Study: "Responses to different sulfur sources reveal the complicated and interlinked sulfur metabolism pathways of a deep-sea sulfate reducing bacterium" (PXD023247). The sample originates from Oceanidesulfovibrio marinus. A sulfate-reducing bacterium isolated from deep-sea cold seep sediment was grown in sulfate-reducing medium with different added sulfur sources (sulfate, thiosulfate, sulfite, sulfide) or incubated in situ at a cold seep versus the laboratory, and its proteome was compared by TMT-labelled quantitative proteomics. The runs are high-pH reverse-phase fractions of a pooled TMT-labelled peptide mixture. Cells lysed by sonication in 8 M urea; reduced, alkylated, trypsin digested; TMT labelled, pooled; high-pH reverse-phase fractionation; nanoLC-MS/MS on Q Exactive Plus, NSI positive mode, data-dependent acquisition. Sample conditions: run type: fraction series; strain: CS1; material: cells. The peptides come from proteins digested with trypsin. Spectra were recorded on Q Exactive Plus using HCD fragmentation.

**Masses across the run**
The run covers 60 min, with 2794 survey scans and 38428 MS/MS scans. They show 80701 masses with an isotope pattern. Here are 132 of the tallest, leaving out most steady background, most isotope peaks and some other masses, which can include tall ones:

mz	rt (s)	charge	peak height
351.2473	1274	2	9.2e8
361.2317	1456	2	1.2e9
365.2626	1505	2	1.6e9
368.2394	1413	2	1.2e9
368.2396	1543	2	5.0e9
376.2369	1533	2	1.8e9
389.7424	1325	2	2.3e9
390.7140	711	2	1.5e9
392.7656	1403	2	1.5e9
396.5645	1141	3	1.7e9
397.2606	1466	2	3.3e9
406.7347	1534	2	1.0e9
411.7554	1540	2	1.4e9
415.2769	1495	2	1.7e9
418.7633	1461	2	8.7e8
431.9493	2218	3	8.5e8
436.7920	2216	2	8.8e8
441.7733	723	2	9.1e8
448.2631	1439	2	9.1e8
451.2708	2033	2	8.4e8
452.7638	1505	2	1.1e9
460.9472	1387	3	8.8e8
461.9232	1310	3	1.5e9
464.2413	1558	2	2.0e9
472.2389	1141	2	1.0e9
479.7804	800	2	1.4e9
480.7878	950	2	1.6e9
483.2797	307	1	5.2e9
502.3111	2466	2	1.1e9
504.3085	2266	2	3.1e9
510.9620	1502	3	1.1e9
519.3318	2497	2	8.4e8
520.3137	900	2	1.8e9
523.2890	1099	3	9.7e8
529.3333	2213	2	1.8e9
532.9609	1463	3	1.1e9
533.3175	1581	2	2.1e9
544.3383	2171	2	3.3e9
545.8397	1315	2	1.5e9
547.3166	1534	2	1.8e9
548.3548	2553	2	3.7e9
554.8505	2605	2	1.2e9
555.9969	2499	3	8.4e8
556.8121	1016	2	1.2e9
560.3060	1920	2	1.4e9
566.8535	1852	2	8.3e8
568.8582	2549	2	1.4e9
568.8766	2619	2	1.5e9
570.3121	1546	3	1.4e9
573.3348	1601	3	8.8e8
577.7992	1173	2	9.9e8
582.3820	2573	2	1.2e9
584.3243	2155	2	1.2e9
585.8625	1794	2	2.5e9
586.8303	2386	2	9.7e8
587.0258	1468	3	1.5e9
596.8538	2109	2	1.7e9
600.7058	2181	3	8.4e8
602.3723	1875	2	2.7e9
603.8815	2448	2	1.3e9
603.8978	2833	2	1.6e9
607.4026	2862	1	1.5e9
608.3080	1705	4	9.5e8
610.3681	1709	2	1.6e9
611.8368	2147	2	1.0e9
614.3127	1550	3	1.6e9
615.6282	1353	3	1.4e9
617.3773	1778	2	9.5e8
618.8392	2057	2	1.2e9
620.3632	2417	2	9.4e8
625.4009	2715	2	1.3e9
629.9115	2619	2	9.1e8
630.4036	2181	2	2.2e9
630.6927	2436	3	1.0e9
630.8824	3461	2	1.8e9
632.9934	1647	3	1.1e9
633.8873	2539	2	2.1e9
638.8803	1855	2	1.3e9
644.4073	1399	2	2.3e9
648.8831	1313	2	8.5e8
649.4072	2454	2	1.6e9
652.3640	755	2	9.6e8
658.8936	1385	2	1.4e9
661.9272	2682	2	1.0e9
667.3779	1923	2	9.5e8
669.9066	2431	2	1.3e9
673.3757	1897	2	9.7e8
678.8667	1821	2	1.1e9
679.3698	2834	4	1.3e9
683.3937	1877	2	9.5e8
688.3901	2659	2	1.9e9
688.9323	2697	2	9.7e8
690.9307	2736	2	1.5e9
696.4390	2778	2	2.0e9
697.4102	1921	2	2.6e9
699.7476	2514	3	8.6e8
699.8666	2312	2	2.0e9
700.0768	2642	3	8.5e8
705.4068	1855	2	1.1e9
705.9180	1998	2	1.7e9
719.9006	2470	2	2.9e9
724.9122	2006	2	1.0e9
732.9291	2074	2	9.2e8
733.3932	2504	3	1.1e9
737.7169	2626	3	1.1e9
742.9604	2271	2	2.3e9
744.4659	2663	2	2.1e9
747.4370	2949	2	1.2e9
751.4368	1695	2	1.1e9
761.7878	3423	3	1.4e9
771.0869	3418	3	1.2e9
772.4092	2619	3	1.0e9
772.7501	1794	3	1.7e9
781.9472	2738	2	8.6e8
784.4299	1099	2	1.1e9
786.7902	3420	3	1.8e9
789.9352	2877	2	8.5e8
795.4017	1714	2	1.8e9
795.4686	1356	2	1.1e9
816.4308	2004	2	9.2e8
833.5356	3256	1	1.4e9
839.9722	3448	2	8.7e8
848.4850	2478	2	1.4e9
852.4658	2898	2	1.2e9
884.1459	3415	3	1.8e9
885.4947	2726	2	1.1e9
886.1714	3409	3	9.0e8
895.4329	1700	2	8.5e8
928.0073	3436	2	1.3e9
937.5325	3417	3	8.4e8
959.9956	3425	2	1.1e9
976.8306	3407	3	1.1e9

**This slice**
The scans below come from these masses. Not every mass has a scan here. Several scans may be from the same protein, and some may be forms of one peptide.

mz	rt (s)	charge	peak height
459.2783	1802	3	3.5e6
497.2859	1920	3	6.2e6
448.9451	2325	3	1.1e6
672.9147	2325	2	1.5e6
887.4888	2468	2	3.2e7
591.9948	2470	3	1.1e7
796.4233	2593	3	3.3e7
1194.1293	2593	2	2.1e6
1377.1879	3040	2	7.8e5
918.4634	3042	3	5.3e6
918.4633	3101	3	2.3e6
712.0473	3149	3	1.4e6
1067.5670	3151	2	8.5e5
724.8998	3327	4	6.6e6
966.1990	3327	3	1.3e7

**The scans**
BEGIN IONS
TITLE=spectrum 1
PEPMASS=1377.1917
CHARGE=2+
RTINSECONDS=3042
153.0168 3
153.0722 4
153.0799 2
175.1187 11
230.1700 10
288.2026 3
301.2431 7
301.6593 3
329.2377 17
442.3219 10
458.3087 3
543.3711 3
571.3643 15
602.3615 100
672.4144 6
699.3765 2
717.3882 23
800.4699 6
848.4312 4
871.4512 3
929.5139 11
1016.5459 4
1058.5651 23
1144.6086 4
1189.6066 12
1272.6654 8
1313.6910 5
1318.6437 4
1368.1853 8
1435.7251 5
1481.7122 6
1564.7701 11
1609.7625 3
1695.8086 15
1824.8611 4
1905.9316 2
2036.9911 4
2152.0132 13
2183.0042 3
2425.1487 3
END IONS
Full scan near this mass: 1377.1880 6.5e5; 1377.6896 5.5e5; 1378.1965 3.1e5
Annotation: 175.1187 = y1 +R, 288.2026 = y2 +L, 458.3087 = y4 +GI, 602.3615 = y6 +GS, 717.3882 = y7 +N[Deamidated], 848.4312 = y8 +M, 1058.5651 = y10 +PL, 1189.6066 = y11 +M, 1318.6437 = y12 +E, 1481.7122 = y13 +Y, 1609.7625 = y14 +Q, 1824.8611 = y16 +SQ, 2183.0042 = y19 +TQE, 2425.1487 = y21 +LE, 329.2377 = b1 +[TMT6plex]-V, 442.3219 = b2 +L, 571.3643 = b3 +E, 672.4144 = b4 +T, 800.4699 = b5 +Q, 929.5139 = b6 +E, 1016.5459 = b7 +S, 1144.6086 = b8 +Q, 1272.6654 = b9 +Q, 1435.7251 = b10 +Y, 1564.7701 = b11 +E, 1695.8086 = b12 +M, 1905.9316 = b14 +PL, 2036.9911 = b15 +M, 2152.0132 = b16 +N[Deamidated], 699.3765 = y7-H2O, 301.2431 = a1, 543.3711 = a3, 1368.1853 = p-H2O++, 230.1700 = cleaved tag
Putative peptide: [TMT6plex]-VLETQESQQYEMPLMN[Deamidated]GSGILR (high)
From: histidine kinase (DQK91_03960, A0A6P1ZL53)

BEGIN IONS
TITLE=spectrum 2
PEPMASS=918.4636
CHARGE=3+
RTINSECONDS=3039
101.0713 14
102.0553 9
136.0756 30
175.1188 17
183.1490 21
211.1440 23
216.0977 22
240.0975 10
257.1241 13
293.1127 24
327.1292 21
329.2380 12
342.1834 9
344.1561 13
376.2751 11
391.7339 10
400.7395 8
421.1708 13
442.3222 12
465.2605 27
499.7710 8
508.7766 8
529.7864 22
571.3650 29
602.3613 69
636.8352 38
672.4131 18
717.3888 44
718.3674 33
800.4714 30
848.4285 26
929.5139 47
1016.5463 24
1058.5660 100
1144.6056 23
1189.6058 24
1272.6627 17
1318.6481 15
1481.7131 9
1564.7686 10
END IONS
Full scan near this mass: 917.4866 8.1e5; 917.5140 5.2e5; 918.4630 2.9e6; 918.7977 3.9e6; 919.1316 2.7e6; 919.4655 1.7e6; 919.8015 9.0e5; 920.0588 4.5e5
Same neutral mass as scan 1, at another charge and at about the same time. Recurring here: scan 1's y1, y6, y7, y8, y10, y11, y12 and y13.
Annotation: 175.1188 = y1 +R, 602.3613 = y6, 717.3888 = y7 +N[Deamidated], 848.4285 = y8 +M, 1058.5660 = y10 +PL, 529.7864 = y10++, 1189.6058 = y11 +M, 1318.6481 = y12 +E, 1481.7131 = y13 +Y, 329.2380 = b1 +[TMT6plex]-V, 442.3222 = b2 +L, 571.3650 = b3 +E, 672.4131 = b4 +T, 800.4714 = b5 +Q, 929.5139 = b6 +E, 1016.5463 = b7 +S, 1144.6056 = b8 +Q, 1272.6627 = b9 +Q, 1564.7686 = b11 +YE, 183.1490 = PL-CO internal, 211.1440 = PL internal, 216.0977 = SQ internal, 257.1241 = QQ internal, 293.1127 = YE internal, 342.1834 = MPL internal, 344.1561 = SQQ internal, 421.1708 = QYE internal, 101.0713 = immonium Q, 102.0553 = immonium E, 136.0756 = immonium Y
Putative peptide: [TMT6plex]-VLETQESQQYEMPLMN[Deamidated]GSGILR (high)
From: histidine kinase (DQK91_03960, A0A6P1ZL53)

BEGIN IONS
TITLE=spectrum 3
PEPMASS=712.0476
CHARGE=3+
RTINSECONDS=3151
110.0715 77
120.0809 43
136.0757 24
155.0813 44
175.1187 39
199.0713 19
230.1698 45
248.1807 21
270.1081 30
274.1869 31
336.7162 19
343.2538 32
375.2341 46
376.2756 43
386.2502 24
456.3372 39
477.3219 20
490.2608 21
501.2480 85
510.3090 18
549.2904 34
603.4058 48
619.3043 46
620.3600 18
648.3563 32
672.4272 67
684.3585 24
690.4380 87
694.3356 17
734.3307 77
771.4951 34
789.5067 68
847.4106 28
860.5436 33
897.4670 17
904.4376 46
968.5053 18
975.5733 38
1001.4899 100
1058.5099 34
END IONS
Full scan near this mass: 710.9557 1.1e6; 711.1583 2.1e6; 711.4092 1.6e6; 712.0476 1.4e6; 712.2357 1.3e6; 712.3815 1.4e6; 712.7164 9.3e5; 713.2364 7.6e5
Annotation: 175.1187 = y1 +R, 375.2341 = y3 +SL, 490.2608 = y4 +D, 619.3043 = y5 +E, 734.3307 = y6 +D, 847.4106 = y7 +I, 904.4376 = y8 +G, 1001.4899 = y9 +P, 501.2480 = y9++, 1058.5099 = y10 +G, 343.2538 = b1 +[TMT6plex]-I, 456.3372 = b2 +L, 603.4058 = b3 +F, 690.4380 = b4 +S, 789.5067 = b5 +V, 860.5436 = b6 +A, 975.5733 = b7 +D, 672.4272 = b4-H2O, 771.4951 = b5-H2O, 155.0813 = GP internal, 120.0809 = immonium F, 230.1698 = cleaved tag
Putative peptide: [TMT6plex]-ILFSVADTGPGIDEDSLR (high)
From: histidine kinase (DQK91_03960, A0A6P1ZL53)

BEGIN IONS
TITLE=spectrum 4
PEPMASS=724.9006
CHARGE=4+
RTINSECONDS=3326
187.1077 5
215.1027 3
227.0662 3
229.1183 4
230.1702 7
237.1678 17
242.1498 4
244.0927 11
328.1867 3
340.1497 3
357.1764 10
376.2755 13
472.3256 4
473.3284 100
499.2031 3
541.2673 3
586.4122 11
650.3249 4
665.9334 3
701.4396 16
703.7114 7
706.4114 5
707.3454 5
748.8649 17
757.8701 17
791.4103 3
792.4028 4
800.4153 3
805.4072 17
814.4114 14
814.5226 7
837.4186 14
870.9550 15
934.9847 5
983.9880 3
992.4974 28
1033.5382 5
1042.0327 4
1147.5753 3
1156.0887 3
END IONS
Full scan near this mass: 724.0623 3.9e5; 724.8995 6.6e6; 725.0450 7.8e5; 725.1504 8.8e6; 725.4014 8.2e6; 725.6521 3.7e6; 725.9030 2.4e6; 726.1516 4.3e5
Annotation: 376.2755 = y1 +K[TMT6plex], 473.3284 = y2 +P, 237.1678 = y2++, 586.4122 = y3 +L, 701.4396 = y4 +D, 814.5226 = y5 +I, 837.4186 = b5, 1033.5382 = b7 +PV, 650.3249 = b9++ +HE, 707.3454 = b10++ +N, 757.8701 = b11++ +T, 814.4114 = b12++ +I, 870.9550 = b13++ +L, 934.9847 = b14++ +Q, 992.4974 = b15++ +D, 1042.0327 = b16++ +V, 1156.0887 = b18++ +ID, 748.8649 = b11-H2O++, 805.4072 = b12-H2O++, 983.9880 = b15-NH3++, 1147.5753 = b18-NH3++, 187.1077 = DV-CO internal, 215.1027 = DV internal, 229.1183 = ID internal, 242.1498 = LQ internal, 244.0927 = EN internal, 328.1867 = DVI internal, 357.1764 = LQD internal, 230.1702 = cleaved tag
Putative peptide: [TMT6plex]-EYSIDPVHENTILQDVIDLPK[TMT6plex] (high)
From: TolC family protein (DQK91_01455, A0A6P1ZLE0)

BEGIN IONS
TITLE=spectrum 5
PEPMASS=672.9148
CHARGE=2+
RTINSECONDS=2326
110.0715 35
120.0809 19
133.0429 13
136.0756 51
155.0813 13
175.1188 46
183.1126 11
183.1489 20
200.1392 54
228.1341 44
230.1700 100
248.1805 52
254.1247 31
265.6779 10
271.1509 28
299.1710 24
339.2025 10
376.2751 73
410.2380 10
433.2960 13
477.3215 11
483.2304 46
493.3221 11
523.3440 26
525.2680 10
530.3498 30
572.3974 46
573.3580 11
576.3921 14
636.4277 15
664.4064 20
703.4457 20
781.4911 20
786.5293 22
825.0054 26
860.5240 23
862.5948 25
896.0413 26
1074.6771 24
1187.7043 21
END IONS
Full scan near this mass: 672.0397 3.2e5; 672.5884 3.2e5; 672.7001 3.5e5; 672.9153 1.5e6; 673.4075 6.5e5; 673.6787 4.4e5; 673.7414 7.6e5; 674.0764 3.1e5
Annotation: 376.2751 = y1 +K[TMT6plex], 523.3440 = y2 +F, 636.4277 = y3 +I, 862.5948 = y5 +LL, 1074.6771 = y7 +PD, 271.1509 = b2 +NR, 483.2304 = b4 +PD, 254.1247 = b2-NH3, 664.4064 = p-NH3++, 120.0809 = immonium F, 230.1700 = cleaved tag
Putative peptide: NRPDLLIFK[TMT6plex] (high)
From: TolC family protein (DQK91_01455, A0A6P1ZLE0)

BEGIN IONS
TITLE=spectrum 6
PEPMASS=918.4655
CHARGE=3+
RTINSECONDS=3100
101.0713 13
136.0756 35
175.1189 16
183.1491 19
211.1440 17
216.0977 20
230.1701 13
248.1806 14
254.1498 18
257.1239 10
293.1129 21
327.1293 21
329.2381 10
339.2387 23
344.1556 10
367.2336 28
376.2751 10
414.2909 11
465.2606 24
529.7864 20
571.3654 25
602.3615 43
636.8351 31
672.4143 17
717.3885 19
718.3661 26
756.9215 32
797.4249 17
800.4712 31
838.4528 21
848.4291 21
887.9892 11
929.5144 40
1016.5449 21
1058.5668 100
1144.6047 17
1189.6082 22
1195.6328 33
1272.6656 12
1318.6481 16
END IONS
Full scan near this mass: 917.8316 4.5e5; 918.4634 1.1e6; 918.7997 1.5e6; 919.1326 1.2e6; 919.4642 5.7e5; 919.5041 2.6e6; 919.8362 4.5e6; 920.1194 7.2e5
The same precursor as scan 2. Recurring here: scan 2's y1, y6, y7, y8, y10, y10++, y11 and y12.
Annotation: 175.1189 = y1 +R, 602.3615 = y6, 717.3885 = y7 +N[Deamidated], 848.4291 = y8 +M, 1058.5668 = y10 +PL, 529.7864 = y10++, 1189.6082 = y11 +M, 1318.6481 = y12 +E, 329.2381 = b1 +[TMT6plex]-V, 571.3654 = b3 +LE, 672.4143 = b4 +T, 800.4712 = b5 +Q, 929.5144 = b6 +E, 1016.5449 = b7 +S, 1144.6047 = b8 +Q, 1272.6656 = b9 +Q, 183.1491 = PL-CO internal, 211.1440 = PL internal, 216.0977 = SQ internal, 257.1239 = QQ internal, 293.1129 = YE internal, 344.1556 = SQQ internal, 101.0713 = immonium Q, 136.0756 = immonium Y, 230.1701 = cleaved tag
Putative peptide: [TMT6plex]-VLETQESQQYEMPLMN[Deamidated]GSGILR (high)
From: histidine kinase (DQK91_03960, A0A6P1ZL53)

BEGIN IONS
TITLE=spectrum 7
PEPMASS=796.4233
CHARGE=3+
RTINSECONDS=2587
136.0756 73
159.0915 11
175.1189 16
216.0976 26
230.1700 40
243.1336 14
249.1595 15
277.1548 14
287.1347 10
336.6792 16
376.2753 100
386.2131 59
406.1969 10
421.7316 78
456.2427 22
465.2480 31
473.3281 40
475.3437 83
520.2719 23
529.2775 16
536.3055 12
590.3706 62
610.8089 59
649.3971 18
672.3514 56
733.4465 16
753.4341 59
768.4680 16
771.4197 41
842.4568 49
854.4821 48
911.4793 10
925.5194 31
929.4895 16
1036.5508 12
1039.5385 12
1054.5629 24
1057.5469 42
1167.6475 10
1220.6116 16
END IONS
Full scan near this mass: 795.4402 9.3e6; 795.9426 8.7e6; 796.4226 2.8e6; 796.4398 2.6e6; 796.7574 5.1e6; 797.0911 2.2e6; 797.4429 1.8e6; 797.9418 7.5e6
Annotation: 376.2753 = y1 +K[TMT6plex], 475.3437 = y2 +V, 590.3706 = y3 +D, 753.4341 = y4 +Y, 854.4821 = y5 +T, 925.5194 = y6 +A, 1054.5629 = y7 +E, 1167.6475 = y8 +L, 672.3514 = b5, 771.4197 = b6 +V, 842.4568 = b7 +A, 929.4895 = b8 +S, 1057.5469 = b9 +Q, 1220.6116 = b10 +Y, 1036.5508 = y7-H2O, 911.4793 = b8-H2O, 1039.5385 = b9-H2O, 216.0976 = SQ internal, 243.1336 = LE internal, 249.1595 = YL-CO internal, 277.1548 = YL internal, 287.1347 = ASQ internal, 406.1969 = YLE internal, 136.0756 = immonium Y, 230.1700 = cleaved tag
Putative peptide: [TMT6plex]-GAQADVASQYLEATYDVK[TMT6plex] (high)
From: TolC family protein (DQK91_01455, A0A6P1ZLE0)

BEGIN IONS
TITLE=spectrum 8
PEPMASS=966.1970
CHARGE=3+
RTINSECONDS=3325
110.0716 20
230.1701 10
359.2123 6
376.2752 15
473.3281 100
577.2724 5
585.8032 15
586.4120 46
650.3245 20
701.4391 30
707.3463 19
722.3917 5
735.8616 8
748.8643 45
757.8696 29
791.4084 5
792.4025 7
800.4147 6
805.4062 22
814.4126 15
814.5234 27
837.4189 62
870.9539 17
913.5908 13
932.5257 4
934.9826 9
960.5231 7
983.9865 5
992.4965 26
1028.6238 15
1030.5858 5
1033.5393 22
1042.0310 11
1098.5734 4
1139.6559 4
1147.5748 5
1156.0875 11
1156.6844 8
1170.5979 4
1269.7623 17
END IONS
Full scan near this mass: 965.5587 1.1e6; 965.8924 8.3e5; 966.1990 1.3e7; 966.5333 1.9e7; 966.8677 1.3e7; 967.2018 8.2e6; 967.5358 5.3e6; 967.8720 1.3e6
Same neutral mass as scan 4, in a different charge state and at about the same time. The peaks in common include that scan's b15++, b16++, b18++, y1, y2, y3, y4 and y5.
Annotation: 376.2752 = y1 +K[TMT6plex], 473.3281 = y2 +P, 586.4120 = y3 +L, 701.4391 = y4 +D, 814.5234 = y5 +I, 913.5908 = y6 +V, 1028.6238 = y7 +D, 1156.6844 = y8 +Q, 1269.7623 = y9 +L, 932.5257 = y14++, 1030.5858 = y16++ +PV, 359.2123 = b1 +[TMT6plex]-E, 722.3917 = b4 +YSI, 837.4189 = b5 +D, 1033.5393 = b7 +PV, 1170.5979 = b8 +H, 585.8032 = b8++, 650.3245 = b9++ +E, 707.3463 = b10++ +N, 757.8696 = b11++ +T, 814.4126 = b12++ +I, 870.9539 = b13++ +L, 934.9826 = b14++ +Q, 992.4965 = b15++ +D, 1042.0310 = b16++ +V, 1098.5734 = b17++ +I, 1156.0875 = b18++ +D, 1139.6559 = y8-NH3, 748.8643 = b11-H2O++, 805.4062 = b12-H2O++, 983.9865 = b15-NH3++, 1147.5748 = b18-NH3++, 960.5231 = p-NH3+++, 577.2724 = PVHEN internal, 110.0716 = immonium H, 230.1701 = cleaved tag
Putative peptide: [TMT6plex]-EYSIDPVHENTILQDVIDLPK[TMT6plex] (high)
From: TolC family protein (DQK91_01455, A0A6P1ZLE0)

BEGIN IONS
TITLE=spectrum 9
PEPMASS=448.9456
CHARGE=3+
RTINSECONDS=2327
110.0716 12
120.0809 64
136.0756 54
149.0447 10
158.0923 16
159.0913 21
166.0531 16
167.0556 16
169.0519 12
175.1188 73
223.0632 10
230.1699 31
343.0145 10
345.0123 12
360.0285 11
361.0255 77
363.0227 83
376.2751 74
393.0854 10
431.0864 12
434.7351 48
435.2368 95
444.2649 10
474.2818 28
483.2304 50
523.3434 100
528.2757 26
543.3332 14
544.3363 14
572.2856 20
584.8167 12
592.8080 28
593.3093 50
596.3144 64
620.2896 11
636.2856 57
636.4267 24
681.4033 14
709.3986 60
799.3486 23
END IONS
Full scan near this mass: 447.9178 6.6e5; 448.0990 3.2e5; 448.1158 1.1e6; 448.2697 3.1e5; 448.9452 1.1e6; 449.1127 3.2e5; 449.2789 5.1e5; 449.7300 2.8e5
Same neutral mass as scan 5, in a different charge state and at about the same time. The peaks in common include scan 5's b4, y1, y2 and y3.
Annotation: 376.2751 = y1 +K[TMT6plex], 523.3434 = y2 +F, 636.4267 = y3 +I, 483.2304 = b4, 596.3144 = b5 +L, 709.3986 = b6 +L, 681.4033 = a6, 120.0809 = immonium F, 230.1699 = cleaved tag
Putative peptide: NRPDLLIFK[TMT6plex] (high)
From: TolC family protein (DQK91_01455, A0A6P1ZLE0)

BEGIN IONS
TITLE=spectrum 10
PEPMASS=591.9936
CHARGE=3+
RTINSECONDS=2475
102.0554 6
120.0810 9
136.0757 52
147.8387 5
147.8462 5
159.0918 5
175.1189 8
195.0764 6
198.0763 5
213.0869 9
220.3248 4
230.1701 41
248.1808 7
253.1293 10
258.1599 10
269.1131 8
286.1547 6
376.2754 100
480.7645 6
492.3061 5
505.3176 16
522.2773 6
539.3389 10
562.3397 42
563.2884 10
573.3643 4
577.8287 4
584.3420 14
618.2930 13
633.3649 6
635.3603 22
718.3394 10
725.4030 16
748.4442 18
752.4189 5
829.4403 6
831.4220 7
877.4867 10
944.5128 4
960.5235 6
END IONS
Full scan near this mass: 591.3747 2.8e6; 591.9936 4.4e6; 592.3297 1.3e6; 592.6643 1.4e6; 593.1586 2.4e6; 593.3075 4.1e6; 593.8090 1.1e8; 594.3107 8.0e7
Annotation: 376.2754 = y1 +K[TMT6plex], 505.3176 = y2 +E, 562.3397 = y3 +G, 725.4030 = y4 +Y, 522.2773 = b2 +[TMT6plex]-YE, 635.3603 = b3 +L, 748.4442 = b4 +I, 877.4867 = b5 +E, 960.5235 = b6-H2O, 102.0554 = immonium E, 136.0757 = immonium Y, 230.1701 = cleaved tag
Putative peptide: [TMT6plex]-YELIETAYGEK[TMT6plex] (high)
From: histidine kinase (DQK91_03960, A0A6P1ZL53)

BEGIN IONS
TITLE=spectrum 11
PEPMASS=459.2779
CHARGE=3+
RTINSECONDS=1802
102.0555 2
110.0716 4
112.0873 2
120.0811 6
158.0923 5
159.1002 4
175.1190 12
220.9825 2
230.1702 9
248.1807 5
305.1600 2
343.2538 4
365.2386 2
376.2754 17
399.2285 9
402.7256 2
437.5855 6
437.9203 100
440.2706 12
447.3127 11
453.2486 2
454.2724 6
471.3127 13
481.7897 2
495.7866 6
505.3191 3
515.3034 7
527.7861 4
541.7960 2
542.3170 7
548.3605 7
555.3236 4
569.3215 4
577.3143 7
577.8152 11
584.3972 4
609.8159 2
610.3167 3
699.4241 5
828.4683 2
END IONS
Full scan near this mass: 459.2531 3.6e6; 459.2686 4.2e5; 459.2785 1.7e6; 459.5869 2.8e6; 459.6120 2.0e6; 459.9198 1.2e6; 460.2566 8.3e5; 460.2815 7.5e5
Annotation: 376.2754 = y1 +K[TMT6plex], 447.3127 = y2 +A, 548.3605 = y3 +T, 343.2538 = b1 +[TMT6plex]-L, 471.3127 = b2 +Q, 584.3972 = b3 +I, 699.4241 = b4 +D, 828.4683 = b5 +E, 102.0555 = immonium E, 230.1702 = cleaved tag
Putative peptide: [TMT6plex]-LQIDETAK[TMT6plex] (high)
From: TolC family protein (DQK91_01455, A0A6P1ZLE0)

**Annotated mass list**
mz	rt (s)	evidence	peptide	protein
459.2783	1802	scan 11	[TMT6plex]-LQIDETAK[TMT6plex]	TolC family protein (A0A6P1ZLE0)
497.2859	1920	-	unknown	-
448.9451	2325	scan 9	NRPDLLIFK[TMT6plex]	TolC family protein (A0A6P1ZLE0)
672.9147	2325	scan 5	NRPDLLIFK[TMT6plex]	TolC family protein (A0A6P1ZLE0)
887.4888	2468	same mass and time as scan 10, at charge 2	[TMT6plex]-YELIETAYGEK[TMT6plex]	histidine kinase (A0A6P1ZL53)
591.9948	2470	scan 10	[TMT6plex]-YELIETAYGEK[TMT6plex]	histidine kinase (A0A6P1ZL53)
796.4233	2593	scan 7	[TMT6plex]-GAQADVASQYLEATYDVK[TMT6plex]	TolC family protein (A0A6P1ZLE0)
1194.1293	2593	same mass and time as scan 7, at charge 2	[TMT6plex]-GAQADVASQYLEATYDVK[TMT6plex]	TolC family protein (A0A6P1ZLE0)
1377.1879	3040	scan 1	[TMT6plex]-VLETQESQQYEMPLMN[Deamidated]GSGILR	histidine kinase (A0A6P1ZL53)
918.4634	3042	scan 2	[TMT6plex]-VLETQESQQYEMPLMN[Deamidated]GSGILR	histidine kinase (A0A6P1ZL53)
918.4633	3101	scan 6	[TMT6plex]-VLETQESQQYEMPLMN[Deamidated]GSGILR	histidine kinase (A0A6P1ZL53)
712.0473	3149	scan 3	[TMT6plex]-ILFSVADTGPGIDEDSLR	histidine kinase (A0A6P1ZL53)
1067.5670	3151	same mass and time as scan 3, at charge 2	[TMT6plex]-ILFSVADTGPGIDEDSLR	histidine kinase (A0A6P1ZL53)
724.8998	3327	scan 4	[TMT6plex]-EYSIDPVHENTILQDVIDLPK[TMT6plex]	TolC family protein (A0A6P1ZLE0)
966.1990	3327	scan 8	[TMT6plex]-EYSIDPVHENTILQDVIDLPK[TMT6plex]	TolC family protein (A0A6P1ZLE0)

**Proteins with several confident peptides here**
- Scans 1, 2, 3, 6 and 10: 3 peptides of histidine kinase (DQK91_03960, A0A6P1ZL53). These scans cover residues 43-53, 216-237 and 439-456 of its 665 residues.
- Scans 4, 5, 7, 8, 9 and 11: 4 peptides of TolC family protein (DQK91_01455, A0A6P1ZLE0). These scans cover residues 40-60, 321-329, 408-425 and 429-436 of its 513 residues.